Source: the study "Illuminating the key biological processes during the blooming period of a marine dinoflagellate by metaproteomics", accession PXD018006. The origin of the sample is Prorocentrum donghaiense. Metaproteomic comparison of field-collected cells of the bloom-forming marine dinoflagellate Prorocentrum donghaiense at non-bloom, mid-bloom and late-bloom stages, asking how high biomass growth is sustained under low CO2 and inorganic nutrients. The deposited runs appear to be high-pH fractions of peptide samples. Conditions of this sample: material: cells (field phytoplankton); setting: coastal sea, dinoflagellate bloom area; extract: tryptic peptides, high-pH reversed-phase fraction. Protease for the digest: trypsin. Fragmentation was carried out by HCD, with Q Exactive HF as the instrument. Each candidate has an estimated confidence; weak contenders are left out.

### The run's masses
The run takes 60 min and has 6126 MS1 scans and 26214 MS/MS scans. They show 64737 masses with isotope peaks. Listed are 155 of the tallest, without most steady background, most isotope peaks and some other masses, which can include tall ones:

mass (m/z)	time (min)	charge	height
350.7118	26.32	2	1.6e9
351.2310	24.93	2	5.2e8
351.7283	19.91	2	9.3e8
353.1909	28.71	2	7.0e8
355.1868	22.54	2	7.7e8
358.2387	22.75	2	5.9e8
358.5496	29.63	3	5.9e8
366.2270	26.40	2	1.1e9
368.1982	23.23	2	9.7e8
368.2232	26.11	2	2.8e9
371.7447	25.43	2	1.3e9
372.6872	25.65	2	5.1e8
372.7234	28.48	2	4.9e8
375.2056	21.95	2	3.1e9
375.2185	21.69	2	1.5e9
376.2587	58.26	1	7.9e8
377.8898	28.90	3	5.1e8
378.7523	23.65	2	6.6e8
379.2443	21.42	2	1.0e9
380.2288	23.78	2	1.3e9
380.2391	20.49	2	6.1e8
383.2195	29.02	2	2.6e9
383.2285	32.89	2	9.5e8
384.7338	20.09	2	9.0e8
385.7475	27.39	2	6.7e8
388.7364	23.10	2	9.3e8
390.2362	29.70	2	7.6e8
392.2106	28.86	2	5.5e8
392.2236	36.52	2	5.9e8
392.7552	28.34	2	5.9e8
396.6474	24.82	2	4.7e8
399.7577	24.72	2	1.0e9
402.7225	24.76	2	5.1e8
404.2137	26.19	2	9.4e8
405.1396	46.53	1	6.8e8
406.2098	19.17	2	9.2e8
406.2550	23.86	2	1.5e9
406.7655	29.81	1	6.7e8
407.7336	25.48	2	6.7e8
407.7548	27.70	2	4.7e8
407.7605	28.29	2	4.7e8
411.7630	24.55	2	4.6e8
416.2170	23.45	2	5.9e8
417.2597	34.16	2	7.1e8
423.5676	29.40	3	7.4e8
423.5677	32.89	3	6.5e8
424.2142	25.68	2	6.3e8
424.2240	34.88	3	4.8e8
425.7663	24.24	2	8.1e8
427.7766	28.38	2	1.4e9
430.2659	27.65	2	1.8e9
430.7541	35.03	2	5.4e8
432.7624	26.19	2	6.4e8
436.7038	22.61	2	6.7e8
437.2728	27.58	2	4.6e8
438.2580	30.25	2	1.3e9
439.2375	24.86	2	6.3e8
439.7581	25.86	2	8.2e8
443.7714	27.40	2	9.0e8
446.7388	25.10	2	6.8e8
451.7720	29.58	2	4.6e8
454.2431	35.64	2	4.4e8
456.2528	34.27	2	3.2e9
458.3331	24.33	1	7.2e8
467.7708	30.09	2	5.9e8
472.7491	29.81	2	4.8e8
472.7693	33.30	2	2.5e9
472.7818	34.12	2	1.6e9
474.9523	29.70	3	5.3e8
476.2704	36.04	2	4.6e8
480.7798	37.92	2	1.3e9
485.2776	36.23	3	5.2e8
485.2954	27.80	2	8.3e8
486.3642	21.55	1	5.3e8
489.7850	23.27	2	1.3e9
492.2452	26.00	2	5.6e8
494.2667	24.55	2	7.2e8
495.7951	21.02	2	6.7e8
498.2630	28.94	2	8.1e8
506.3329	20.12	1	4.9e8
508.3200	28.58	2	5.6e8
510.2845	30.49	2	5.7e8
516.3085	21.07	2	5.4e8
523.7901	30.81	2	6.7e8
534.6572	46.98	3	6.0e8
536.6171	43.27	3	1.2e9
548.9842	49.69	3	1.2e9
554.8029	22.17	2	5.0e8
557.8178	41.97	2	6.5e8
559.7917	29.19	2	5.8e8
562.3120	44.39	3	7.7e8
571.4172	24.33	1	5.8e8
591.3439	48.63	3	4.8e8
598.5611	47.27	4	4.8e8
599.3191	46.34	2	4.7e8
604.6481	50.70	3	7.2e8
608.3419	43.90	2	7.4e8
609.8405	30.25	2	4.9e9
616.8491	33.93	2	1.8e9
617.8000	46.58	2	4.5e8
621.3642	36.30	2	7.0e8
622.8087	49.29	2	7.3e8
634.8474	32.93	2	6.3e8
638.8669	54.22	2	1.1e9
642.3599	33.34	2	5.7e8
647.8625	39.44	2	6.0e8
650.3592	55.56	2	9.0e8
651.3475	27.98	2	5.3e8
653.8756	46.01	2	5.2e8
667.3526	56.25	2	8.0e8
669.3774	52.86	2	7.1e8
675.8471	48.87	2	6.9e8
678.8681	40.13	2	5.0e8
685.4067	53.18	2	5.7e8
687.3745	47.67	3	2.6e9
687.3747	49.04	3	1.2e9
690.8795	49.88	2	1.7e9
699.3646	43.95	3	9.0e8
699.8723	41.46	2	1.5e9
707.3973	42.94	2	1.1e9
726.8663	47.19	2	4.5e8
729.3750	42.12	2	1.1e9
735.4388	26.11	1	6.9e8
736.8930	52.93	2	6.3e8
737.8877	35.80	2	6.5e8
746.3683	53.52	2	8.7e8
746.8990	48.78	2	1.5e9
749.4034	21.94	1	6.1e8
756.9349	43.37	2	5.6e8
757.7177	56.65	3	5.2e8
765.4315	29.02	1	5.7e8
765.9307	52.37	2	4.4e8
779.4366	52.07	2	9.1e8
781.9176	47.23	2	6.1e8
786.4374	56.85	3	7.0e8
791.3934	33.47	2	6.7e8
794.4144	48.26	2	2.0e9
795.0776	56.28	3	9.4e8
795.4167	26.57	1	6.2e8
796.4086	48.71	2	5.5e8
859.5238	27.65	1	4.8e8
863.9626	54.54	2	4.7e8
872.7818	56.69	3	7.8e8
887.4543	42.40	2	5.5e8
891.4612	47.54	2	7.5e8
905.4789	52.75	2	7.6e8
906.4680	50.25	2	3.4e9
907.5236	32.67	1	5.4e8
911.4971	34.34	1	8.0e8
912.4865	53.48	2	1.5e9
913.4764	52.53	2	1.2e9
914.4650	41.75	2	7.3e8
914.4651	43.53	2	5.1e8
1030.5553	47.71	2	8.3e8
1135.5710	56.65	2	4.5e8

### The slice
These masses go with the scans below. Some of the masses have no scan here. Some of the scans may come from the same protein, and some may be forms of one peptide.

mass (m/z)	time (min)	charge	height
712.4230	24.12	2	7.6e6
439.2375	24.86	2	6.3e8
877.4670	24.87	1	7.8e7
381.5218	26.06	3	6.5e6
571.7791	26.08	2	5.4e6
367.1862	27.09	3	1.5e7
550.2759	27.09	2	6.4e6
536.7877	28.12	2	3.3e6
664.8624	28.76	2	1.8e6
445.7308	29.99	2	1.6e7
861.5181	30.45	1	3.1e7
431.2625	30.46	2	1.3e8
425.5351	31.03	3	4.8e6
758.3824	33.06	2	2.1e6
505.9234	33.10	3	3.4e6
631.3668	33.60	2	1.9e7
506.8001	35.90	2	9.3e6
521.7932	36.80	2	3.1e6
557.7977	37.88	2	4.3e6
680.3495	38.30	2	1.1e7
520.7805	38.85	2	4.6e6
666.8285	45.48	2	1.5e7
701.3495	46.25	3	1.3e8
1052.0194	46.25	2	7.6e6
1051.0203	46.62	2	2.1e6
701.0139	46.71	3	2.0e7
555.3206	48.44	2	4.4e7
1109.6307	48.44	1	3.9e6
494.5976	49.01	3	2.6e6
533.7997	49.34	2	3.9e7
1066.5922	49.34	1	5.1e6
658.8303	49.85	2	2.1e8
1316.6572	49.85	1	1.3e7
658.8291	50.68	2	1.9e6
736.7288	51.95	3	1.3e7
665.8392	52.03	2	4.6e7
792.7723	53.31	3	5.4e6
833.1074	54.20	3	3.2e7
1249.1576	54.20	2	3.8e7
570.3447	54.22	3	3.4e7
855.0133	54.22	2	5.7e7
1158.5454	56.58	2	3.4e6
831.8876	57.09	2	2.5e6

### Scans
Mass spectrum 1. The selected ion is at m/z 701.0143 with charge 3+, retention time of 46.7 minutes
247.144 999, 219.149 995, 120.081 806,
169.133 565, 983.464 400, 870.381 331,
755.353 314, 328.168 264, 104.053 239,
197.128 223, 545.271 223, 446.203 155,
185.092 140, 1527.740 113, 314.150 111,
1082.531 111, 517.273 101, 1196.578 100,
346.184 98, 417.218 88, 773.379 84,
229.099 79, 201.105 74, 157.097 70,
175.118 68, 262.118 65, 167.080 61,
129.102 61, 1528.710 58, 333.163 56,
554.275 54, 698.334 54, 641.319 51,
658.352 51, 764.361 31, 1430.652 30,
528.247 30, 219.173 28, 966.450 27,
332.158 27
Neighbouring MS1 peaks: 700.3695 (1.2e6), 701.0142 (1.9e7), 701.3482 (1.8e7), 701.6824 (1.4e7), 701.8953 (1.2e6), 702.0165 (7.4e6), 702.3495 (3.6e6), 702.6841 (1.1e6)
Interpreted peaks: 104.053 immonium M; 120.081 immonium F; 157.097 PS-CO internal; 167.080 PS-H2O internal; 169.133 PV-CO internal; 175.118 y1; 185.092 PS internal; 197.128 PV internal; 201.105 MP-CO internal; 219.149 a2; 229.099 MP internal; 247.144 b2; 262.118 FN internal; 314.150 PSF-H2O internal; 328.168 VMP internal; 332.158 PSF internal; 346.184 y3; 417.218 y4; 446.203 PSFN internal; 545.271 PSFNV internal; 554.275 y5; 641.319 y6; 658.352 PSFNVI internal; 698.334 y7; 755.353 y8; 764.361 y15^2+; 870.381 y9; 966.450 y10-NH3; 983.464 y10; 1082.531 y11; 1196.578 y12; 1430.652 y14; 1527.740 y15
Match: FVMPVPSFNVIN[Deamidated]GGSHAGNR (99%)
Protein: Glucose-6-phosphate isomerase (PCOR1329_LOCUS10284, A0ABN9QAP9, Prorocentrum cordatum)

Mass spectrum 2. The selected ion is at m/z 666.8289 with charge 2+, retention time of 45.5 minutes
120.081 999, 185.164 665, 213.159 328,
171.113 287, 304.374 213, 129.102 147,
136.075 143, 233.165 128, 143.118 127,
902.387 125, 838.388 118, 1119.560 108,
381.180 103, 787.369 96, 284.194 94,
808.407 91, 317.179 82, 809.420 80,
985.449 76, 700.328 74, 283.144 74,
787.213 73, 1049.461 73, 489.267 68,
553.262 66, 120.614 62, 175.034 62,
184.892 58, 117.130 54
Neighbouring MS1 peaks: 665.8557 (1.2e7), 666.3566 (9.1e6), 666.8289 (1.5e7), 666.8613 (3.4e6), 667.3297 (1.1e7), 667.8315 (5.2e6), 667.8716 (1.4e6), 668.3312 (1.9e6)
Interpreted peaks: 120.081 immonium F; 129.102 y1-H2O; 143.118 a2; 171.113 b2; 284.194 b3; 317.179 y3-CH4SO; 381.180 y3; 489.267 y5-CH4SO; 553.262 y5; 700.328 y6; 787.369 y7; 838.388 y8-CH4SO; 902.387 y8; 1049.461 y9
Match: LGLFDSFTASM[Oxidation]K (99%)
Protein: Mitochondrial 2-oxoglutarate/malate carrier protein (PCOR1329_LOCUS76855, A0ABN9XIA0, Prorocentrum cordatum)

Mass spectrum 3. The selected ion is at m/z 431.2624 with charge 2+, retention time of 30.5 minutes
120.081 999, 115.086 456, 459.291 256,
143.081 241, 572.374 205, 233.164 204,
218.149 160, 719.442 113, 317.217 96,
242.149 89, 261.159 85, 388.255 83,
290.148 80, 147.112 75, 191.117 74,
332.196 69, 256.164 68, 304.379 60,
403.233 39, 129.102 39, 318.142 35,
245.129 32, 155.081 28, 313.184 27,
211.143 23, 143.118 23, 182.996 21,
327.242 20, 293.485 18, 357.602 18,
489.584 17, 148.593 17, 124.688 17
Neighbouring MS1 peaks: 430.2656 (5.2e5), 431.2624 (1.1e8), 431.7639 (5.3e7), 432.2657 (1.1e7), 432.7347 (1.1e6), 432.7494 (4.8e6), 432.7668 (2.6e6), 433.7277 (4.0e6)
Interpreted peaks: 115.086 a2; 120.081 immonium F; 129.102 y1-H2O; 143.081 b2; 147.112 y1; 218.149 y2; 233.164 FL-CO internal; 242.149 AAV internal; 256.164 LAA internal; 261.159 FL internal; 290.148 b3; 313.184 AAVA internal; 317.217 y3; 332.196 AFL internal; 388.255 y4; 403.233 b4; 459.291 y5; 572.374 y6; 719.442 y7
Match: AAFLAAVAK (99%)
Protein: Aconitase B HEAT-like domain-containing protein (PCOR1329_LOCUS4829, A0ABN9PTS4, Prorocentrum cordatum)

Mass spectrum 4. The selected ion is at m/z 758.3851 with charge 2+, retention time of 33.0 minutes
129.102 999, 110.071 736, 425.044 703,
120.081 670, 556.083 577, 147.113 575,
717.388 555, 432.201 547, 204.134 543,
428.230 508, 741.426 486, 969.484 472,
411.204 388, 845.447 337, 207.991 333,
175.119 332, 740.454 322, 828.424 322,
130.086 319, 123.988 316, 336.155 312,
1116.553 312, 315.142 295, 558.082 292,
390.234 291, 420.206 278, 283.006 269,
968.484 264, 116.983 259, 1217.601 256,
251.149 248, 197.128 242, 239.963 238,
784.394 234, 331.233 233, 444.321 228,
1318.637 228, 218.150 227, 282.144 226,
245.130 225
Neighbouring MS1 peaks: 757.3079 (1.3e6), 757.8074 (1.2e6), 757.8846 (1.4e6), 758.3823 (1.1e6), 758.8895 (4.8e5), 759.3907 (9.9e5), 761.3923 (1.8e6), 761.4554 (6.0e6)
Interpreted peaks: 110.071 immonium H; 120.081 immonium F; 129.102 y1-H2O; 130.086 y1-NH3; 147.113 y1; 204.134 y2; 420.206 y4; 432.201 b3; 784.394 y7
Match: FFHLWHQVSEGK isolated at M+1 (75%)
Protein: Starch synthase catalytic domain-containing protein (PCOR1329_LOCUS57041, A0ABN9VEB3, Prorocentrum cordatum), if the peptide is right

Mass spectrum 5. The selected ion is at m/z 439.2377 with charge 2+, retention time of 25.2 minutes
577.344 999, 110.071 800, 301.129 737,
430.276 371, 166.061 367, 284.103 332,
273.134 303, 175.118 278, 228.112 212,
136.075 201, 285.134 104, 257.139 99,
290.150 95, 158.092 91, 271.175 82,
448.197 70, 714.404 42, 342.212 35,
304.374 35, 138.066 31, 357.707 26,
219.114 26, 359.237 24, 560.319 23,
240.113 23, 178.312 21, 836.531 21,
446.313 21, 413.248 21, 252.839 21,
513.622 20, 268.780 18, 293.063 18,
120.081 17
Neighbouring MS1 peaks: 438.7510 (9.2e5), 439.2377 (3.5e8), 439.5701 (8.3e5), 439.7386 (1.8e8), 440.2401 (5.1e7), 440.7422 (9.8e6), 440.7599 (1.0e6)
Interpreted peaks: 110.071 immonium H; 120.081 immonium F; 136.075 immonium Y; 158.092 y1-NH3; 175.118 y1; 219.114 FA internal; 257.139 HF-CO internal; 271.175 y2-NH3; 273.134 a2; 285.134 HF internal; 290.150 FAA internal; 301.129 b2; 342.212 y3-NH3; 357.707 y6^2+; 359.237 y3; 413.248 y4-NH3; 430.276 y4; 448.197 b3; 560.319 y5-NH3; 577.344 y5; 714.404 y6
Match: YHFAALR (99%)
Protein: Uncharacterized protein (PCOR1329_LOCUS48528, A0ABN9UH97, Prorocentrum cordatum)

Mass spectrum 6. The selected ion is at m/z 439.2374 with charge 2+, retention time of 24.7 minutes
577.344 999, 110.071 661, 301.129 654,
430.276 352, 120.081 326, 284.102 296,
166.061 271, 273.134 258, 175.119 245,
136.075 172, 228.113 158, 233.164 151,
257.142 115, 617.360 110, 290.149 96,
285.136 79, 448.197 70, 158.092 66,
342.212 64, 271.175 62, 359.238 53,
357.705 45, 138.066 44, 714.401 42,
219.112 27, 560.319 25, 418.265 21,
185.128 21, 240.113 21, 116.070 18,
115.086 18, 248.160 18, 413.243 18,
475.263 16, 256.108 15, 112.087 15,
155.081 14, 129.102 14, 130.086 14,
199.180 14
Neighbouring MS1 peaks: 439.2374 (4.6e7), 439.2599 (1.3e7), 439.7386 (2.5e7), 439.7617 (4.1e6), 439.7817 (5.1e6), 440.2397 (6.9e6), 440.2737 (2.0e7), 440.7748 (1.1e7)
Same precursor as scan 5. The peaks in common include scan 5's b2, b3, y1, y3, y4, y5, y6 and y6^2+.
Interpreted peaks: 110.071 immonium H; 112.087 immonium R-NH3; 120.081 immonium F; 136.075 immonium Y; 158.092 y1-NH3; 175.119 y1; 185.128 AL internal; 219.112 FA internal; 271.175 y2-NH3; 273.134 a2; 285.136 HF internal; 290.149 FAA internal; 301.129 b2; 342.212 y3-NH3; 357.705 y6^2+; 359.238 y3; 430.276 y4; 448.197 b3; 560.319 y5-NH3; 577.344 y5; 714.401 y6
Match: YHFAALR (99%)
Protein: Uncharacterized protein (PCOR1329_LOCUS48528, A0ABN9UH97, Prorocentrum cordatum)

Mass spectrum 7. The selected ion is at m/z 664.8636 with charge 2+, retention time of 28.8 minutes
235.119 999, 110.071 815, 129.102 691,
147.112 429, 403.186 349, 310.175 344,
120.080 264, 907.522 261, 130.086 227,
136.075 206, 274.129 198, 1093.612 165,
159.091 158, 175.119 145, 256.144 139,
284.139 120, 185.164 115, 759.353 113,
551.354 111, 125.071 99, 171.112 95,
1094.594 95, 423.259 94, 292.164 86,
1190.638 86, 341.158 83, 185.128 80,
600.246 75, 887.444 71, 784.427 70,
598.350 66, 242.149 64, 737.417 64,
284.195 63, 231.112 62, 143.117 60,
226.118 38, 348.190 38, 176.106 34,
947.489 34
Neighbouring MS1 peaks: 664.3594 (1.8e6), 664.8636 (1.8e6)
Interpreted peaks: 110.071 immonium H; 129.102 y1-H2O; 130.086 y1-NH3; 136.075 immonium Y; 143.117 GI-CO internal; 147.112 y1; 159.091 immonium W; 171.112 GI internal; 185.128 IA internal; 235.119 b2; 242.149 GIA internal; 256.144 PW-CO internal; 284.139 PW internal; 292.164 y2-H2O; 310.175 y2; 341.158 PWG internal; 403.186 b3-H2O; 423.259 y3; 551.354 y4; 737.417 y6; 759.353 b7-H2O; 887.444 b8-H2O; 907.522 y8
Match: HPWGIADKLYK isolated at M+1 (99%)
Protein: Uncharacterized protein (PCOR1329_LOCUS48528, A0ABN9UH97, Prorocentrum cordatum)

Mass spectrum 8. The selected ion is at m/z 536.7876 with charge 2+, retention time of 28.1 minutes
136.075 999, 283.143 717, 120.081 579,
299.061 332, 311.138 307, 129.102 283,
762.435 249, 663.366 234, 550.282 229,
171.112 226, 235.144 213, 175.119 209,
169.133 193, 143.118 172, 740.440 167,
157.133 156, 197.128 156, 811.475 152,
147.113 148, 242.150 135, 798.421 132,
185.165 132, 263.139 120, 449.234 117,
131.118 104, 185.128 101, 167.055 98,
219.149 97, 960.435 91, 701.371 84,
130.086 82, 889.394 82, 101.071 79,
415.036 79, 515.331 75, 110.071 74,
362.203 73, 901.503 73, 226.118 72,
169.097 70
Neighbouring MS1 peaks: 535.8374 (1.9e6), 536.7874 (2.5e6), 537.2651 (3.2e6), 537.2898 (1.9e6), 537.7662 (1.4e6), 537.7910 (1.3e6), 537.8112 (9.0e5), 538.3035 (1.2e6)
Interpreted peaks: 120.081 immonium F; 129.102 y1-H2O; 130.086 y1-NH3; 136.075 immonium Y; 147.113 y1; 283.143 a2; 311.138 b2; 362.203 y3; 449.234 y4; 550.282 y5; 663.366 y6; 762.435 y7
Match: YFVITSNTK (99%)
Protein: YTH domain-containing protein (PCOR1329_LOCUS74436, A0ABN9X8K4, Prorocentrum cordatum)

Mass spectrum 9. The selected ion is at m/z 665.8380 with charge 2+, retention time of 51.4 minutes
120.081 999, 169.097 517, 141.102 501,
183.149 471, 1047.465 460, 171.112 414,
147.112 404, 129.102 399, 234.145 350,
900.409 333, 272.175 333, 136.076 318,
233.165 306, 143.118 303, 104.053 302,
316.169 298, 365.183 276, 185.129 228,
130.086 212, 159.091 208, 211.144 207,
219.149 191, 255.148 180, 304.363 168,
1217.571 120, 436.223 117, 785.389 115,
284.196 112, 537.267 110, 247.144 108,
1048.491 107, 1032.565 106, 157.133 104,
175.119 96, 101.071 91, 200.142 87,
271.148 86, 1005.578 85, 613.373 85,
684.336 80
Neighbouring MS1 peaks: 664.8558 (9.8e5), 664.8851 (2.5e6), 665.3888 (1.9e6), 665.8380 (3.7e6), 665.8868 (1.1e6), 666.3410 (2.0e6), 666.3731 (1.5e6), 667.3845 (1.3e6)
Interpreted peaks: no ion series assigned
Match: none found

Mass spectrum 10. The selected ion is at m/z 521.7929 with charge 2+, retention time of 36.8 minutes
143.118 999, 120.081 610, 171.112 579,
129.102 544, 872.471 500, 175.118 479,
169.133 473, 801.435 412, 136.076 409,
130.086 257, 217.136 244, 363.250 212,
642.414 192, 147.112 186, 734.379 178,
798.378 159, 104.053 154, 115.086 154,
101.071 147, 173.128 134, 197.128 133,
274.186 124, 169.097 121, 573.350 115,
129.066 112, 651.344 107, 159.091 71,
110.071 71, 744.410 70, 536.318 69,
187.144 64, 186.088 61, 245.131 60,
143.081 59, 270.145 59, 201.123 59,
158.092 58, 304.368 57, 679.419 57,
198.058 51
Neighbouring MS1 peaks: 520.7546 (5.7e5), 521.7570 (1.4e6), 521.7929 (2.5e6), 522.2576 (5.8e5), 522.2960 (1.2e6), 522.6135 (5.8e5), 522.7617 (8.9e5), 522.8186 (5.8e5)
Interpreted peaks: 143.118 a2; 158.092 y1-NH3; 159.091 immonium W; 171.112 b2; 175.118 y1; 186.088 AGG internal; 274.186 y2; 573.350 y4; 744.410 y6; 801.435 y7; 872.471 y8
Match: GLAGGNWIVR (95%)
Protein: Protein xylosyltransferase (PCOR1329_LOCUS35954, A0ABN9T658, Prorocentrum cordatum)

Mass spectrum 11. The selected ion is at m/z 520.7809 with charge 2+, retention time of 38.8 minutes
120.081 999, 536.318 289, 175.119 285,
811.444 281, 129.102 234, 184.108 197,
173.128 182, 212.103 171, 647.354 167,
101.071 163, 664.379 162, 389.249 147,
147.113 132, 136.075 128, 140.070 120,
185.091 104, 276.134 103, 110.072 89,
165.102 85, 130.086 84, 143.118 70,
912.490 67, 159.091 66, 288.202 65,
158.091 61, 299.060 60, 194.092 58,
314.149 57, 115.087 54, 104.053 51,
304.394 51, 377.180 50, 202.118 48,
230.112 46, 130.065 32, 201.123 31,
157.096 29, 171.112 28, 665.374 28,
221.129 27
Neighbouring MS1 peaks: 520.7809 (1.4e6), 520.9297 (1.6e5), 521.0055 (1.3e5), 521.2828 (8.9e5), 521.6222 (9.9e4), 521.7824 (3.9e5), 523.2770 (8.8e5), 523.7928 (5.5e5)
Interpreted peaks: 101.071 a1; 120.081 immonium F; 158.091 y1-NH3; 175.119 y1; 202.118 a2; 212.103 b2-H2O; 230.112 b2; 276.134 FQ internal; 288.202 y2; 377.180 b3; 389.249 y3; 536.318 y4; 647.354 y5-NH3; 664.379 y5; 811.444 y6; 912.490 y7
Match: QTFQFTLR (99%)
Protein: tRNA(Phe) (4-demethylwyosine(37)-C(7)) aminocarboxypropyltransferase (PCOR1329_LOCUS31061, A0ABN9SND5, Prorocentrum cordatum)

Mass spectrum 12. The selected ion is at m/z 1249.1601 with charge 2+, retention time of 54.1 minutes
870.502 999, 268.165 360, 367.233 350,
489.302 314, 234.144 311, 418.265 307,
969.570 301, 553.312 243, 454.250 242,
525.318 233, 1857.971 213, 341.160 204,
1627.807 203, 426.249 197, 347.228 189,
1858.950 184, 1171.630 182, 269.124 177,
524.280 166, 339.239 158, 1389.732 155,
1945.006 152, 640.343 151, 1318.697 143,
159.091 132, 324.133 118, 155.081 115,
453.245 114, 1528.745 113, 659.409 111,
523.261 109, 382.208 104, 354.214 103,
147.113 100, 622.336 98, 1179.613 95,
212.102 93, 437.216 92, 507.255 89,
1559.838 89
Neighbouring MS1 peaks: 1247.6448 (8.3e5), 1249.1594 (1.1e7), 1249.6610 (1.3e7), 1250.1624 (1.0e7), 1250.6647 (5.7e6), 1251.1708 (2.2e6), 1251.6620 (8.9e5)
Interpreted peaks: 147.113 y1; 234.144 y2; 269.124 PNG internal; 347.228 y3; 382.208 PNGL internal; 418.265 y4; 453.245 PNGLA internal; 489.302 y5; 524.280 PNGLAA internal; 659.409 y7; 870.502 y9; 969.570 y10; 1171.630 y12; 1318.697 y13
Match: FGGYLSPSAGLKFSDVPNGLAALSK isolated at M+1 (90%)
Protein: Uncharacterized protein (PCOR1329_LOCUS47124, A0ABN9UBU8, Prorocentrum cordatum)

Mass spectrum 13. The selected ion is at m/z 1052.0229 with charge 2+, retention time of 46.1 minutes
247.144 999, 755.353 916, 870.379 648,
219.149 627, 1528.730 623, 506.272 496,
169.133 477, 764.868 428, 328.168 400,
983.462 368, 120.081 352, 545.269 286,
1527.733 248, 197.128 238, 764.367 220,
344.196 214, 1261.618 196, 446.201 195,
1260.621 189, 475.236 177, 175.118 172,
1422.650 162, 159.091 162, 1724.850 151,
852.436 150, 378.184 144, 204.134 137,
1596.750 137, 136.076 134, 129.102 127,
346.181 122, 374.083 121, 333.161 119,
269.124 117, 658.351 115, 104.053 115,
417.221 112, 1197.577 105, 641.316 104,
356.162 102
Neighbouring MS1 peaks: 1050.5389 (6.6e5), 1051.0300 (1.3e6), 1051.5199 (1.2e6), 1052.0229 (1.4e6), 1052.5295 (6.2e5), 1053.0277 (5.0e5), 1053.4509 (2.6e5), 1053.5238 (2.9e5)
Interpreted peaks: 104.053 immonium M; 120.081 immonium F; 169.133 PV-CO internal; 175.118 y1; 197.128 PV internal; 219.149 a2; 247.144 b2; 328.168 VMP internal; 346.181 y3; 378.184 b3; 417.221 y4; 446.201 PSFN internal; 475.236 b4; 545.269 PSFNV internal; 641.316 y6; 658.351 PSFNVI internal; 755.353 y8; 764.367 y15^2+; 764.868 y15^2+ isotope; 870.379 y9; 983.462 y10; 1527.733 y15; 1528.730 y15 isotope
Match: FVMPVPSFNVIN[Deamidated]GGSHAGNR isolated at M+2 (85%)
Protein: Glucose-6-phosphate isomerase (PCOR1329_LOCUS10284, A0ABN9QAP9, Prorocentrum cordatum)

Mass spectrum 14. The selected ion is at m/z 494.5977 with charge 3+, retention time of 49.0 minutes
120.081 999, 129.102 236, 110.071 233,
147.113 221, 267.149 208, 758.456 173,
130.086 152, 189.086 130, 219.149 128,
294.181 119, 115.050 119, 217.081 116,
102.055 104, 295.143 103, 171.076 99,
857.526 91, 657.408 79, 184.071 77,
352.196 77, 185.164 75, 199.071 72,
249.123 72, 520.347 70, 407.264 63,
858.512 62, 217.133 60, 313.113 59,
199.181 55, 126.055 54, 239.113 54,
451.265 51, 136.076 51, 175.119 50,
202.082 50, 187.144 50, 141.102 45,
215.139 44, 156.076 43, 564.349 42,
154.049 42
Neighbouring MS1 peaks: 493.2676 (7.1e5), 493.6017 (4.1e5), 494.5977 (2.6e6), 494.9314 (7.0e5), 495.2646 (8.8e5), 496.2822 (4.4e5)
Interpreted peaks: 102.055 immonium E; 110.071 immonium H; 115.050 b2; 120.081 immonium F; 129.102 y1-H2O; 130.086 y1-NH3; 147.113 y1; 184.071 b3-H2O; 189.086 SE-CO internal; 199.071 SE-H2O internal; 202.082 b3; 217.081 SE internal; 239.113 TH internal; 267.149 FF-CO internal; 294.181 y2; 295.143 FF internal; 313.113 b4-H2O; 352.196 THL internal; 407.264 y3; 451.265 VTHL internal; 520.347 y4; 657.408 y5; 758.456 y6; 857.526 y7
Match: GGSEFFVTHLLFK (99%)
Protein: Uncharacterized protein (PCOR1329_LOCUS81733, A0ABN9Y1U4, Prorocentrum cordatum)

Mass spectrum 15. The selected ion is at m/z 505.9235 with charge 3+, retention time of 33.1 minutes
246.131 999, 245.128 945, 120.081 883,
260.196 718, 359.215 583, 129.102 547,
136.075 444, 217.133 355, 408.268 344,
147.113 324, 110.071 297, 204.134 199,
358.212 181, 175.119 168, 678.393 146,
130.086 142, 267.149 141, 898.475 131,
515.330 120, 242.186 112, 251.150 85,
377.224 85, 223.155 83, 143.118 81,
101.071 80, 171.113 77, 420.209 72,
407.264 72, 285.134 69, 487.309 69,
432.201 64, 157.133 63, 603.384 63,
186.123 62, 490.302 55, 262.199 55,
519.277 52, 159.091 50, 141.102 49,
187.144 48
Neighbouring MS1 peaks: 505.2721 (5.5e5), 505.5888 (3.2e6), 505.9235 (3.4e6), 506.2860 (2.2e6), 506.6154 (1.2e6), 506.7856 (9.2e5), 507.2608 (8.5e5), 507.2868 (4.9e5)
Interpreted peaks: 101.071 immonium Q; 110.071 immonium H; 120.081 immonium F; 129.102 y1-H2O; 130.086 y1-NH3; 147.113 y1; 159.091 immonium W; 186.123 y2-H2O; 204.134 y2; 267.149 a2; 420.209 y4; 432.201 b3; 519.277 y5
Match: FFHLWHQVSEGK isolated at M+1 (90%)
Protein: Starch synthase catalytic domain-containing protein (PCOR1329_LOCUS57041, A0ABN9VEB3, Prorocentrum cordatum)

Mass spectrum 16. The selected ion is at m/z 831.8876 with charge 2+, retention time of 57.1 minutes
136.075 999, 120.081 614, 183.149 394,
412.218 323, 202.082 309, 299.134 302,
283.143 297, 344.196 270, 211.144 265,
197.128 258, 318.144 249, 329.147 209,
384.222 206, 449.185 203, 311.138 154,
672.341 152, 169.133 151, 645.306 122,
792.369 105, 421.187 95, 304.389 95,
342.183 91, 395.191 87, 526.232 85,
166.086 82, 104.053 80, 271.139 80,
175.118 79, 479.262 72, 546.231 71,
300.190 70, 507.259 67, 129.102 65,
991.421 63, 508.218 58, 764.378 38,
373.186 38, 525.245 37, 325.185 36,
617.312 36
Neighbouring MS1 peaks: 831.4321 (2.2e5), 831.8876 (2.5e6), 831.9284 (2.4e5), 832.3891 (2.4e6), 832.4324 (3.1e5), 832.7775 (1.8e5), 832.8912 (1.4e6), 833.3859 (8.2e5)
Interpreted peaks: 104.053 immonium M; 120.081 immonium F; 136.075 immonium Y; 166.086 y1; 169.133 PV-CO internal; 183.149 PI-CO internal; 197.128 PV internal; 202.082 b2; 211.144 PI internal; 271.139 a3; 299.134 b3; 311.138 y2-H2O; 318.144 PGY internal; 325.185 NPI internal; 329.147 y2; 342.183 PIM internal; 344.196 PVF internal; 384.222 a4; 395.191 b4-NH3; 412.218 b4; 449.185 MPGY internal; 507.259 PVFY internal; 525.245 b5-H2O; 526.232 b5-NH3; 645.306 PGYMPV internal; 672.341 y5
Match: SNPIMPGYMPVFYF (90%)
Protein: Elongation factor Tu (PCOR1329_LOCUS44224, A0ABN9U0Z4, Prorocentrum cordatum)

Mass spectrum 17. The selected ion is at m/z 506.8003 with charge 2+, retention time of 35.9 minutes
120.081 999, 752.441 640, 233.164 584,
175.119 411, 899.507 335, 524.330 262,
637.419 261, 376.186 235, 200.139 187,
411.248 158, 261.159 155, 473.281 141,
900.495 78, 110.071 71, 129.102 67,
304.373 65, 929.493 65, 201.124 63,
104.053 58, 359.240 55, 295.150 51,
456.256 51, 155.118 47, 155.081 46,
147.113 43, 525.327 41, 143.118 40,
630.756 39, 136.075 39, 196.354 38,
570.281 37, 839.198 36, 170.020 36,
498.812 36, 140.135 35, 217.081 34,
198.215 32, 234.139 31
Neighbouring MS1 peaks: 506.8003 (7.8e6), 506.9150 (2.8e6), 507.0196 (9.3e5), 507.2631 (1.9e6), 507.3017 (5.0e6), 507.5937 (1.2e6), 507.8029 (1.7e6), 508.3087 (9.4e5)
Interpreted peaks: 110.071 immonium H; 120.081 immonium F; 175.119 y1; 233.164 a2; 261.159 b2; 295.150 y2-NH3; 376.186 b3; 411.248 y3; 524.330 y4; 637.419 y5; 752.441 y6; 899.507 y7
Match: IFDIIVHR (95%)
Protein: Uncharacterized protein (PCOR1329_LOCUS23193, A0ABN9RSK3, Prorocentrum cordatum)

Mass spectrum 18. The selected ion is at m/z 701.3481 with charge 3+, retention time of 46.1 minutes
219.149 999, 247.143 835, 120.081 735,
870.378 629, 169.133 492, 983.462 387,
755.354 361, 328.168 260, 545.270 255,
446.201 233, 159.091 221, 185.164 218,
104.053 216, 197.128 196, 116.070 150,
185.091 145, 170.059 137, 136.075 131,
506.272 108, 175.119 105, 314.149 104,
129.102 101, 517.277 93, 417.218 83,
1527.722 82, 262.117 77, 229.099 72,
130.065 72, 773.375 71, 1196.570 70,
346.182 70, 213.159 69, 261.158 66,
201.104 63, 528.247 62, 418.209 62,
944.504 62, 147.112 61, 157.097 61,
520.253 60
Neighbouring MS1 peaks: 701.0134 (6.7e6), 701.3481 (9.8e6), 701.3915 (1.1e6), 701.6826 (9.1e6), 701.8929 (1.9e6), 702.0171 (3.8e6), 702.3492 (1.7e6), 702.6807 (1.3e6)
Interpreted peaks: 104.053 immonium M; 120.081 immonium F; 157.097 PS-CO internal; 169.133 PV-CO internal; 175.119 y1; 185.091 PS internal; 185.164 VI-CO internal; 197.128 PV internal; 201.104 MP-CO internal; 213.159 VI internal; 219.149 a2; 229.099 MP internal; 247.143 b2; 262.117 FN internal; 328.168 VMP internal; 346.182 y3; 417.218 y4; 446.201 PSFN internal; 545.270 PSFNV internal; 755.354 y8; 870.378 y9; 983.462 y10; 1196.570 y12; 1527.722 y15
Match: FVMPVPSFNVIN[Deamidated]GGSHAGNR isolated at M+1 (65%)
Protein: Glucose-6-phosphate isomerase (PCOR1329_LOCUS10284, A0ABN9QAP9, Prorocentrum cordatum), if the peptide is right

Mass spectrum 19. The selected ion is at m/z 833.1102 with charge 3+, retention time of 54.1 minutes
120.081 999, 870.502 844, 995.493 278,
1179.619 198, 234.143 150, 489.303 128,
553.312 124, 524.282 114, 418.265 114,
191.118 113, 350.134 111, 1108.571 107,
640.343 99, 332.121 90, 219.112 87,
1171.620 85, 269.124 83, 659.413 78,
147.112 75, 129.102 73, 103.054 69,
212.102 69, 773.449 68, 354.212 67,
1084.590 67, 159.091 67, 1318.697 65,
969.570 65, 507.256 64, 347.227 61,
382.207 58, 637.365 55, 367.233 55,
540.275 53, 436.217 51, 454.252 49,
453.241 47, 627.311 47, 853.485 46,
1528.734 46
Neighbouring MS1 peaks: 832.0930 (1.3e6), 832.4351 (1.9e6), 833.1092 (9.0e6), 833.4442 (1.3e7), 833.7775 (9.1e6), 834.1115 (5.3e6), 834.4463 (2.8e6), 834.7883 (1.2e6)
Interpreted peaks: 120.081 immonium F; 129.102 y1-H2O; 147.112 y1; 212.102 PN internal; 234.143 y2; 269.124 PNG internal; 332.121 FSD-H2O internal; 347.227 y3; 350.134 FSD internal; 382.207 PNGL internal; 418.265 y4; 453.241 PNGLA internal; 489.303 y5; 524.282 PNGLAA internal; 659.413 y7; 773.449 y8; 853.485 y9-NH3; 870.502 y9; 969.570 y10; 995.493 b20-H2O^2+; 1084.590 y11; 1171.620 y12; 1318.697 y13
Match: FGGYLSPSAGLKFSDVPNGLAALSK isolated at M+1 (99%)
Protein: Uncharacterized protein (PCOR1329_LOCUS47124, A0ABN9UBU8, Prorocentrum cordatum)

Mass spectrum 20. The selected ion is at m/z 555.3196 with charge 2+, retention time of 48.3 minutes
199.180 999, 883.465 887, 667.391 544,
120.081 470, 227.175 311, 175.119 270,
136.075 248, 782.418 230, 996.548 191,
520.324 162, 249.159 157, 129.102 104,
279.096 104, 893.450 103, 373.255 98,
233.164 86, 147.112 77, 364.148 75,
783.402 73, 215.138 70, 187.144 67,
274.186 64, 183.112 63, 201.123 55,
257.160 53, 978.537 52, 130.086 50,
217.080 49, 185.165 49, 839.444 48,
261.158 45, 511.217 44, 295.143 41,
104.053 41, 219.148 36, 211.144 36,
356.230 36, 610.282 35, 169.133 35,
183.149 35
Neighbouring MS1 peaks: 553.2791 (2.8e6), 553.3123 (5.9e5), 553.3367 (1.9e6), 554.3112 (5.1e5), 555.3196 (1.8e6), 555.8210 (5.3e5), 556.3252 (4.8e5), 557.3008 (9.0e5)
Interpreted peaks: 120.081 immonium F; 175.119 y1; 187.144 LT-CO internal; 199.180 a2; 215.138 LT internal; 217.080 TD internal; 227.175 b2; 257.160 y2-NH3; 274.186 y2; 295.143 FF internal; 356.230 y3-NH3; 364.148 TDF internal; 373.255 y3; 511.217 TDFF internal; 520.324 y4; 667.391 y5; 782.418 y6; 883.465 y7; 978.537 y8-H2O; 996.548 y8
Match: ILTDFFVVR (99%)
Protein: Nuclear pore localisation protein NPL4 C-terminal domain-containing protein (PCOR1329_LOCUS66589, A0ABN9WIQ6, Prorocentrum cordatum)

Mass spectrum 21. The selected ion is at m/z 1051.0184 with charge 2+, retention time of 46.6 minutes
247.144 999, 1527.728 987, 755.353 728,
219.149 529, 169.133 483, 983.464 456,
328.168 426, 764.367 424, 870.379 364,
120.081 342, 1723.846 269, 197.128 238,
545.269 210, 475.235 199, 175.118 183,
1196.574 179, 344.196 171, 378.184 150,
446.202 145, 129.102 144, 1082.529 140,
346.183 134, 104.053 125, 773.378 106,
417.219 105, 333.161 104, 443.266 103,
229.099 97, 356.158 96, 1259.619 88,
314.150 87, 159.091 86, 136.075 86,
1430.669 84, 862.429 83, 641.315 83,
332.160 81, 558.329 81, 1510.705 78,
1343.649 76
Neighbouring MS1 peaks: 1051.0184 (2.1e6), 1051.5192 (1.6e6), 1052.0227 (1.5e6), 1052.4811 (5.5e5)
The same neutral mass as scan 1, in a different charge state and at about the same time. The peaks in common include scan 1's y8, y9, y10, y11, y12, y14, y15 and y15^2+.
Interpreted peaks: 104.053 immonium M; 120.081 immonium F; 169.133 PV-CO internal; 175.118 y1; 197.128 PV internal; 219.149 a2; 229.099 MP internal; 247.144 b2; 314.150 PSF-H2O internal; 328.168 VMP internal; 332.160 PSF internal; 346.183 y3; 378.184 b3; 417.219 y4; 446.202 PSFN internal; 475.235 b4; 545.269 PSFNV internal; 641.315 y6; 755.353 y8; 764.367 y15^2+; 862.429 y17^2+; 870.379 y9; 983.464 y10; 1082.529 y11; 1196.574 y12; 1343.649 y13; 1430.669 y14; 1510.705 y15-NH3; 1527.728 y15; 1723.846 y17
Match: FVMPVPSFNVIN[Deamidated]GGSHAGNR (99%)
Protein: Glucose-6-phosphate isomerase (PCOR1329_LOCUS10284, A0ABN9QAP9, Prorocentrum cordatum)

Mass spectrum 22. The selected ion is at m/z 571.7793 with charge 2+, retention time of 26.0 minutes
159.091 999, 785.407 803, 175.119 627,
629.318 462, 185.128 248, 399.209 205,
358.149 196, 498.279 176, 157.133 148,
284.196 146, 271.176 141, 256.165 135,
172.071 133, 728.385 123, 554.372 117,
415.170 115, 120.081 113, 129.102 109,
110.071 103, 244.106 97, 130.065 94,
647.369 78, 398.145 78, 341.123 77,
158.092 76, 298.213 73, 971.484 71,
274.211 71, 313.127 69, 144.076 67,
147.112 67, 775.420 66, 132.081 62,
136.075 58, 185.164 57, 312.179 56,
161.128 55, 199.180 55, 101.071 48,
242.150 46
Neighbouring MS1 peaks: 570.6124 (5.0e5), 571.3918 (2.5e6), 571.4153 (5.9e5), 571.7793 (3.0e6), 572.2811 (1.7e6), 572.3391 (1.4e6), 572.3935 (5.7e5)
Interpreted peaks: 110.071 immonium H; 144.076 a2; 158.092 y1-NH3; 159.091 immonium W; 172.071 b2; 175.119 y1; 244.106 GW internal; 312.179 y2; 358.149 b3; 399.209 y3; 415.170 b4; 498.279 y4; 629.318 y5; 728.385 y6; 785.407 y7; 971.484 y8
Match: [Carbamyl]-AGWGVMVSHR (85%)
Protein: Glucose-6-phosphate isomerase (PCOR1329_LOCUS10284, A0ABN9QAP9, Prorocentrum cordatum)

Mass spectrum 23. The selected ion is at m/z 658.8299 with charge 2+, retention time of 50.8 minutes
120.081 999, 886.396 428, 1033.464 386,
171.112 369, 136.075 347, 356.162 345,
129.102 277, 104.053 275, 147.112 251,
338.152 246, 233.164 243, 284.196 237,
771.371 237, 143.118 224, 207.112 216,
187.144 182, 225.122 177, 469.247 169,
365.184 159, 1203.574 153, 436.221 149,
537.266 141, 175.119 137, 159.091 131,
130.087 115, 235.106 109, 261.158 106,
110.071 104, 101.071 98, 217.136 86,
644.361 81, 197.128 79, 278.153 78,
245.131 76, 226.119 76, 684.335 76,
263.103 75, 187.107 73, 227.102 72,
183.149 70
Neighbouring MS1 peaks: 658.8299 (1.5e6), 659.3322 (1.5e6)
Relative to scan 2, this peptide measures about 16.00 Da lighter. Recurring here: scan 2's b2 and b3. Shifted by that mass: that scan's y3 to 365.184, y5 to 537.266, y6 to 684.335, y7 to 771.371, y8 to 886.396.
Interpreted peaks: 104.053 immonium M; 120.081 immonium F; 129.102 y1-H2O; 130.087 y1-NH3; 143.118 a2; 147.112 y1; 171.112 b2; 207.112 SF-CO internal; 233.164 LF-CO internal; 235.106 SF internal; 261.158 LF internal; 263.103 FD internal; 278.153 y2; 284.196 b3; 365.184 y3; 436.221 y4; 537.266 y5; 684.335 y6; 771.371 y7; 886.396 y8; 1033.464 y9; 1203.574 y11
Match: LGLFDSFTASMK (99%)
Protein: Mitochondrial 2-oxoglutarate/malate carrier protein (PCOR1329_LOCUS76855, A0ABN9XIA0, Prorocentrum cordatum)

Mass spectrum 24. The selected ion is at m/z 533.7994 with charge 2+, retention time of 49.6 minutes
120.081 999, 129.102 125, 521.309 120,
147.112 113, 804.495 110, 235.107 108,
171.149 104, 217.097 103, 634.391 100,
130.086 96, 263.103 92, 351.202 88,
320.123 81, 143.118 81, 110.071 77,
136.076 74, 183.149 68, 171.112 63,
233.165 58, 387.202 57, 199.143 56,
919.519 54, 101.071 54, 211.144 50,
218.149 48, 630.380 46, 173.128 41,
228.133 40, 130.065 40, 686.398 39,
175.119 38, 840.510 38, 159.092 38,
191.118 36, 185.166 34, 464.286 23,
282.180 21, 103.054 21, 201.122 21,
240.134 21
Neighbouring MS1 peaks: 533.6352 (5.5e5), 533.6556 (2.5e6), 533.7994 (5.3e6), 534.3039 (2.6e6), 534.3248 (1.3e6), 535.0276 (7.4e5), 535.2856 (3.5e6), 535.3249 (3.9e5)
Interpreted peaks: 120.081 immonium F; 129.102 y1-H2O; 130.086 y1-NH3; 143.118 GL-CO internal; 147.112 y1; 171.112 GL internal; 228.133 GLG internal; 235.107 a2; 263.103 b2; 320.123 b3; 351.202 y3; 464.286 y4; 521.309 y5; 634.391 y6; 804.495 y8; 919.519 y9
Match: FDGLLGLGFK (99%)
Protein: Peptidase A1 domain-containing protein (PCOR1329_LOCUS50395, A0ABN9URL3, Prorocentrum cordatum)

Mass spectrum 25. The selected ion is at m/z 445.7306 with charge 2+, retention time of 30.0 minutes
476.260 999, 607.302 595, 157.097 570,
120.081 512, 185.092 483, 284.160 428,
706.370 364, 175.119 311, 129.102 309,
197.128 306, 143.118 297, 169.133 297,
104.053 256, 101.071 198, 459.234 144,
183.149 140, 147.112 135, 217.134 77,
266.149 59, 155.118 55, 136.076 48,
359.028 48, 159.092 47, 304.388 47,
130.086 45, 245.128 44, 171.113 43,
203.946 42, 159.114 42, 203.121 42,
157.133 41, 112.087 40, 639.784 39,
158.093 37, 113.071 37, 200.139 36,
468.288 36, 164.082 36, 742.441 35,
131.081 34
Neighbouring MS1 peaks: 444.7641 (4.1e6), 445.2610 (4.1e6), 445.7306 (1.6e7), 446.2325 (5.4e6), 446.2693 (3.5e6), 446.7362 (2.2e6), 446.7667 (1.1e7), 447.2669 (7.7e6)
Interpreted peaks: 104.053 immonium M; 112.087 immonium R-NH3; 120.081 immonium F; 157.097 a2; 158.093 y1-NH3; 169.133 PV-CO internal; 175.119 y1; 185.092 b2; 197.128 PV internal; 217.134 PF-CO internal; 245.128 PF internal; 266.149 b3-H2O; 284.160 b3; 459.234 y4-NH3; 476.260 y4; 607.302 y5; 706.370 y6
Match: SPVMPFGR (75%)
Protein: Phosphoglycerate mutase (2,3-diphosphoglycerate-dependent) (PCOR1329_LOCUS30669, A0ABN9SLT4, Prorocentrum cordatum), if the peptide is right

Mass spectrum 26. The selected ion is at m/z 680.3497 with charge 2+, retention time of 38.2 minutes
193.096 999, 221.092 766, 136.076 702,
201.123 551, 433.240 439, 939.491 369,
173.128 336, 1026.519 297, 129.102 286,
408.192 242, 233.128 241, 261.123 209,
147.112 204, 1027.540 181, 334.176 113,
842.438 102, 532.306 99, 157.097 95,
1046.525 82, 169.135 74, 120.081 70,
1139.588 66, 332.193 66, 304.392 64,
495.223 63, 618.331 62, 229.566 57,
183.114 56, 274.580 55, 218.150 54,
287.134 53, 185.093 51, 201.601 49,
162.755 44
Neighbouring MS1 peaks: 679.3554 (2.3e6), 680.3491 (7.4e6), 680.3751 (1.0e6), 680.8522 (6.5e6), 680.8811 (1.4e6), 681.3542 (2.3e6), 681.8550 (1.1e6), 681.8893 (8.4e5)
Interpreted peaks: 120.081 immonium F; 129.102 y1-H2O; 136.076 immonium Y; 147.112 y1; 157.097 SP-CO internal; 185.093 SP internal; 193.096 a2; 201.123 y2-NH3; 218.150 y2; 221.092 b2; 233.128 PY-CO internal; 261.123 PY internal; 287.134 TNA internal; 332.193 y3; 334.176 b3; 408.192 PYF internal; 433.240 y4; 495.223 SPYF internal; 532.306 y5; 842.438 y7; 939.491 y8; 1026.519 y9
Match: GYISPYFVTNAK (99%)
Protein: [F-actin]-monooxygenase MICAL1-3-like Rossman domain-containing protein (PCOR1329_LOCUS35501, A0ABN9T4J6, Prorocentrum cordatum)

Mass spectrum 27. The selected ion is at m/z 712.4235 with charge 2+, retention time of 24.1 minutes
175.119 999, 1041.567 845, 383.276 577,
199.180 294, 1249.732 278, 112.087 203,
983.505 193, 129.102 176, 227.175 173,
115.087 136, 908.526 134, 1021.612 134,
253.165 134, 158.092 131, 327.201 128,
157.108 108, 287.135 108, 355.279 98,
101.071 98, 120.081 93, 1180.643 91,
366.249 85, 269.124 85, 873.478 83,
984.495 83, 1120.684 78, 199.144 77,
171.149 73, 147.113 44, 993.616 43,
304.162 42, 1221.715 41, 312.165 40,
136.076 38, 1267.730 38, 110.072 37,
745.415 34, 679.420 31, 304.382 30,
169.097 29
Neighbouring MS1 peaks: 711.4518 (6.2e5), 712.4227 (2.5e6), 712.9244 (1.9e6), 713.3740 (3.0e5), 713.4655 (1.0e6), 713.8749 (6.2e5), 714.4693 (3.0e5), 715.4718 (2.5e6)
Interpreted peaks: 101.071 immonium Q; 112.087 immonium R-NH3; 157.108 y1-H2O; 158.092 y1-NH3; 169.097 PA internal; 175.119 y1; 199.180 a2; 227.175 b2; 287.135 y2-NH3; 304.162 y2; 355.279 a3; 366.249 b3-NH3; 383.276 b3; 679.420 b6; 745.415 y6; 873.478 y7; 908.526 b8; 993.616 a9; 1021.612 b9; 1041.567 y9; 1120.684 b10; 1180.643 y10-NH3; 1249.732 b11
Match: LLRPAQTQLVER (99%)
Protein: PARP (PCOR1329_LOCUS35006, A0ABN9T2U0, Prorocentrum cordatum)

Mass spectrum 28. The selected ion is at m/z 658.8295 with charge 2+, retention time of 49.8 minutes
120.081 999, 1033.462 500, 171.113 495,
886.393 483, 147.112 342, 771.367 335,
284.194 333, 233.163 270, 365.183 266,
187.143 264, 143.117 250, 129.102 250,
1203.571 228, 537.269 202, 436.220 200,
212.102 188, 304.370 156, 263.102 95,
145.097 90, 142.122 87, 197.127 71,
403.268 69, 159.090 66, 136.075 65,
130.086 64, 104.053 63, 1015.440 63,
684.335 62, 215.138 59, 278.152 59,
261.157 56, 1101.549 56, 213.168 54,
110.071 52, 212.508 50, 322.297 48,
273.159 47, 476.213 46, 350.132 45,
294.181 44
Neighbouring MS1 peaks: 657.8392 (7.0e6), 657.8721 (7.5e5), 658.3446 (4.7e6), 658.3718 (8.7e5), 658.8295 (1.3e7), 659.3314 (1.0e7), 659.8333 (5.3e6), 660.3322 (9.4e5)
The same precursor as scan 23. Shared peaks include scan 23's y3, y4, y5, y6, y7, y8, y9 and y11.
Interpreted peaks: 104.053 immonium M; 120.081 immonium F; 129.102 y1-H2O; 130.086 y1-NH3; 143.117 a2; 147.112 y1; 171.113 b2; 233.163 LF-CO internal; 261.157 LF internal; 263.102 FD internal; 278.152 y2; 284.194 b3; 350.132 FDS internal; 365.183 y3; 436.220 y4; 537.269 y5; 684.335 y6; 771.367 y7; 886.393 y8; 1033.462 y9; 1203.571 y11
Match: LGLFDSFTASMK (99%)
Protein: Mitochondrial 2-oxoglutarate/malate carrier protein (PCOR1329_LOCUS76855, A0ABN9XIA0, Prorocentrum cordatum)

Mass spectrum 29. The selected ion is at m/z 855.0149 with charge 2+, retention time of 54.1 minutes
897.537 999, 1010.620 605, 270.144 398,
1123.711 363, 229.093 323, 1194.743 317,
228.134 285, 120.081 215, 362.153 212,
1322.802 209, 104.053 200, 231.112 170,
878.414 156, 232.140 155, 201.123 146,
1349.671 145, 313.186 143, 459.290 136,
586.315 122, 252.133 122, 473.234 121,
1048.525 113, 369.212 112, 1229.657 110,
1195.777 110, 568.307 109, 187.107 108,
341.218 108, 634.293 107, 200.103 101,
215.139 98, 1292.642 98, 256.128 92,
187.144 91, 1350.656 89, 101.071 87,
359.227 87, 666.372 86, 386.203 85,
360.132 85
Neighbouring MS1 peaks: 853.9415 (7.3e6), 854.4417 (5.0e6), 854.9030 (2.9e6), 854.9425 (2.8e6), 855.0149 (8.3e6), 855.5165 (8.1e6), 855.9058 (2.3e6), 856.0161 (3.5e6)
Interpreted peaks: 101.071 immonium Q; 187.107 SV internal; 200.103 QA internal; 201.123 b2; 228.134 VQ internal; 270.144 b3-H2O; 313.186 QAI internal; 369.212 b4-H2O; 386.203 SVQA internal; 568.307 b6-H2O; 586.315 b6; 897.537 y8; 1010.620 y9; 1123.711 y10; 1194.743 y11; 1322.802 y12
Match: ISSVQAILPLLEQVAK (90%)
Protein: [F-actin]-monooxygenase MICAL1-3-like Rossman domain-containing protein (PCOR1329_LOCUS35501, A0ABN9T4J6, Prorocentrum cordatum)

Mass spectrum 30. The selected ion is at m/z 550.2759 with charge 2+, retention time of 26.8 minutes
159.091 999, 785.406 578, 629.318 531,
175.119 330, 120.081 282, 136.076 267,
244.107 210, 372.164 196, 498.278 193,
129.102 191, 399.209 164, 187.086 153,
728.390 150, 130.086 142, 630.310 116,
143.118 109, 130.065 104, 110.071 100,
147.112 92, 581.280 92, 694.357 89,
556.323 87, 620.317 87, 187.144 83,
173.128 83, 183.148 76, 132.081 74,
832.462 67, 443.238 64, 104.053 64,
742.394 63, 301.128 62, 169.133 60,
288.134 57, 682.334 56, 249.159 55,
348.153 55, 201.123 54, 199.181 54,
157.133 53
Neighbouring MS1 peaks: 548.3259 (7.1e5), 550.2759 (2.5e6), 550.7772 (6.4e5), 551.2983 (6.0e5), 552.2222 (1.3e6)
Against scan 22, the neutral mass is about 43.01 Da lighter. The peaks in common include that scan's y1, y3, y4, y5, y6 and y7. Shifted by that mass: scan 22's b4 to 372.164.
Interpreted peaks: 104.053 immonium M; 110.071 immonium H; 159.091 immonium W; 175.119 y1; 244.107 GW internal; 301.128 GWG internal; 372.164 b4; 399.209 y3; 498.278 y4; 629.318 y5; 728.390 y6; 785.406 y7
Match: AGWGVMVSHR (99%)
Protein: Glucose-6-phosphate isomerase (PCOR1329_LOCUS10284, A0ABN9QAP9, Prorocentrum cordatum)

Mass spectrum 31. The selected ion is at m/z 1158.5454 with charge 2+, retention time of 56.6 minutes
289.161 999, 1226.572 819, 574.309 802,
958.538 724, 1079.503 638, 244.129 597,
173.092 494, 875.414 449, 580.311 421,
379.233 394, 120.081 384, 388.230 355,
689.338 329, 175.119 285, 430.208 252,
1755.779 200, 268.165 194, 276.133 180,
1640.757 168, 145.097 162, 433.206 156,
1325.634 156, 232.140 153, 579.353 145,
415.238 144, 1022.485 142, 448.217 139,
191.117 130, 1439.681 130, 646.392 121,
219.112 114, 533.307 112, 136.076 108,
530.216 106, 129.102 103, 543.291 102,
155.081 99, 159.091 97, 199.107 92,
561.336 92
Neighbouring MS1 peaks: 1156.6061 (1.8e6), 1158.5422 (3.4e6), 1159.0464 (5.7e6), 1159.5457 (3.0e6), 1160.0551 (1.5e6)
Interpreted peaks: 120.081 immonium F; 145.097 a2; 155.081 b2-H2O; 159.091 immonium W; 173.092 b2; 175.119 y1; 191.117 AF-CO internal; 219.112 AF internal; 232.140 y2; 244.129 b3; 276.133 AFG internal; 289.161 y3; 388.230 y4; 430.208 b5-H2O; 433.206 FGID internal; 448.217 b5; 543.291 b6-H2O; 574.309 y5; 689.338 y6; 875.414 y7; 1022.485 y8; 1079.503 y9; 1226.572 y10; 1325.634 y11; 1439.681 y12; 1640.757 y14; 1755.779 y15
Match: TAAFGIDSNNVFGFWDWVGGR (99%)
Protein: a variant or close relative of Glucose-6-phosphate isomerase (PCOR1329_LOCUS10284, A0ABN9QAP9, Prorocentrum cordatum)

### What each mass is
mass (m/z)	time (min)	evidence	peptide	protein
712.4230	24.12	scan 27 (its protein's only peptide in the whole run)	LLRPAQTQLVER	PARP (A0ABN9T2U0) (rests on one peptide)
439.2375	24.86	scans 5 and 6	YHFAALR	Uncharacterized protein (A0ABN9UH97)
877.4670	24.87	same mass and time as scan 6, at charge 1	YHFAALR	Uncharacterized protein (A0ABN9UH97)
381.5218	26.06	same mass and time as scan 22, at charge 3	[Carbamyl]-AGWGVMVSHR	Glucose-6-phosphate isomerase (A0ABN9QAP9)
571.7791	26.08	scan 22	[Carbamyl]-AGWGVMVSHR	Glucose-6-phosphate isomerase (A0ABN9QAP9)
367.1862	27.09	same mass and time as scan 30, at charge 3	AGWGVMVSHR	Glucose-6-phosphate isomerase (A0ABN9QAP9)
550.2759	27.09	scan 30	AGWGVMVSHR	Glucose-6-phosphate isomerase (A0ABN9QAP9)
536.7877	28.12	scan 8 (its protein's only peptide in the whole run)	YFVITSNTK	YTH domain-containing protein (A0ABN9X8K4) (rests on one peptide)
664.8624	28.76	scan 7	HPWGIADKLYK isolated at M+1	Uncharacterized protein (A0ABN9UH97)
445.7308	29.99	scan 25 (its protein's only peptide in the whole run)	SPVMPFGR (uncertain)	Phosphoglycerate mutase (2,3-diphosphoglycerate-dependent) (A0ABN9SLT4), if the peptide is right (rests on one peptide)
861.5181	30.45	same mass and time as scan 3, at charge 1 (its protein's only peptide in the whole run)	AAFLAAVAK	Aconitase B HEAT-like domain-containing protein (A0ABN9PTS4) (rests on one peptide)
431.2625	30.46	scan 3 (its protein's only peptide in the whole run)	AAFLAAVAK	Aconitase B HEAT-like domain-containing protein (A0ABN9PTS4) (rests on one peptide)
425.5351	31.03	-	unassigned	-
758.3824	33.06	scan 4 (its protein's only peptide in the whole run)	FFHLWHQVSEGK isolated at M+1 (uncertain)	Starch synthase catalytic domain-containing protein (A0ABN9VEB3), if the peptide is right (rests on one peptide)
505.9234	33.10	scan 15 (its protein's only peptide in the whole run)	FFHLWHQVSEGK isolated at M+1	Starch synthase catalytic domain-containing protein (A0ABN9VEB3) (rests on one peptide)
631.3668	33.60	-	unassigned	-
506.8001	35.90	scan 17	IFDIIVHR	Uncharacterized protein (A0ABN9RSK3)
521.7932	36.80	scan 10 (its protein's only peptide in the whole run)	GLAGGNWIVR	Protein xylosyltransferase (A0ABN9T658) (rests on one peptide)
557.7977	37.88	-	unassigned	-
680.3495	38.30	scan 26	GYISPYFVTNAK	[F-actin]-monooxygenase MICAL1-3-like Rossman domain-containing protein (A0ABN9T4J6)
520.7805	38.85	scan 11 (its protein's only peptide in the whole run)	QTFQFTLR	tRNA(Phe) (4-demethylwyosine(37)-C(7)) aminocarboxypropyltransferase (A0ABN9SND5) (rests on one peptide)
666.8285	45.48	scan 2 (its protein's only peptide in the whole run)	LGLFDSFTASM[Oxidation]K	Mitochondrial 2-oxoglutarate/malate carrier protein (A0ABN9XIA0) (rests on one peptide)
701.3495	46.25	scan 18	FVMPVPSFNVIN[Deamidated]GGSHAGNR isolated at M+1 (uncertain)	Glucose-6-phosphate isomerase (A0ABN9QAP9), if the peptide is right
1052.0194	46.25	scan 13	FVMPVPSFNVIN[Deamidated]GGSHAGNR isolated at M+2	Glucose-6-phosphate isomerase (A0ABN9QAP9)
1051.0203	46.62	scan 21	FVMPVPSFNVIN[Deamidated]GGSHAGNR	Glucose-6-phosphate isomerase (A0ABN9QAP9)
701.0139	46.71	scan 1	FVMPVPSFNVIN[Deamidated]GGSHAGNR	Glucose-6-phosphate isomerase (A0ABN9QAP9)
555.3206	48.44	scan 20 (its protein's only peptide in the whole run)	ILTDFFVVR	Nuclear pore localisation protein NPL4 C-terminal domain-containing protein (A0ABN9WIQ6) (rests on one peptide)
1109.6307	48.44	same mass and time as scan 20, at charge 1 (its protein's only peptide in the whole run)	ILTDFFVVR	Nuclear pore localisation protein NPL4 C-terminal domain-containing protein (A0ABN9WIQ6) (rests on one peptide)
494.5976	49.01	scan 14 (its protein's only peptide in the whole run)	GGSEFFVTHLLFK	Uncharacterized protein (A0ABN9Y1U4) (rests on one peptide)
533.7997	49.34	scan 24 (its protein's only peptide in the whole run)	FDGLLGLGFK	Peptidase A1 domain-containing protein (A0ABN9URL3) (rests on one peptide)
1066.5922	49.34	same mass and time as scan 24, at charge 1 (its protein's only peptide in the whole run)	FDGLLGLGFK	Peptidase A1 domain-containing protein (A0ABN9URL3) (rests on one peptide)
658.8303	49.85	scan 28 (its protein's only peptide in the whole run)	LGLFDSFTASMK	Mitochondrial 2-oxoglutarate/malate carrier protein (A0ABN9XIA0) (rests on one peptide)
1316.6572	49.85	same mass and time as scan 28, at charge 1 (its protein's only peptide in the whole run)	LGLFDSFTASMK	Mitochondrial 2-oxoglutarate/malate carrier protein (A0ABN9XIA0) (rests on one peptide)
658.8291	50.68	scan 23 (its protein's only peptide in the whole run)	LGLFDSFTASMK	Mitochondrial 2-oxoglutarate/malate carrier protein (A0ABN9XIA0) (rests on one peptide)
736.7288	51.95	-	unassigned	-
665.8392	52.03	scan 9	unassigned	-
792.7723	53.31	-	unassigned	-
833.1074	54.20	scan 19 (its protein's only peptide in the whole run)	FGGYLSPSAGLKFSDVPNGLAALSK isolated at M+1	Uncharacterized protein (A0ABN9UBU8) (rests on one peptide)
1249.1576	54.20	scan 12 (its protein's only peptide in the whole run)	FGGYLSPSAGLKFSDVPNGLAALSK isolated at M+1	Uncharacterized protein (A0ABN9UBU8) (rests on one peptide)
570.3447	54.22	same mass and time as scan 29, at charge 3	ISSVQAILPLLEQVAK	[F-actin]-monooxygenase MICAL1-3-like Rossman domain-containing protein (A0ABN9T4J6)
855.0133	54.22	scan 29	ISSVQAILPLLEQVAK	[F-actin]-monooxygenase MICAL1-3-like Rossman domain-containing protein (A0ABN9T4J6)
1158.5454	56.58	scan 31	TAAFGIDSNNVFGFWDWVGGR	a variant or close relative of Glucose-6-phosphate isomerase (A0ABN9QAP9)
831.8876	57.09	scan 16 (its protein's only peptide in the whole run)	SNPIMPGYMPVFYF	Elongation factor Tu (A0ABN9U0Z4) (rests on one peptide)

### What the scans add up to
- Scans 1, 13, 21, 22, 30 and 31: 3 peptides of Glucose-6-phosphate isomerase (PCOR1329_LOCUS10284, A0ABN9QAP9, Prorocentrum cordatum) or of its close relatives. Scan 18 may belong here too.
- Scans 5, 6 and 7: 2 peptides of Uncharacterized protein (PCOR1329_LOCUS48528, A0ABN9UH97, Prorocentrum cordatum). These scans cover residues 153-159 and 283-293 of its 585 residues.
- Scans 26 and 29: 2 peptides of [F-actin]-monooxygenase MICAL1-3-like Rossman domain-containing protein (PCOR1329_LOCUS35501, A0ABN9T4J6, Prorocentrum cordatum). These scans cover residues 731-742 and 760-775 of its 1337 residues.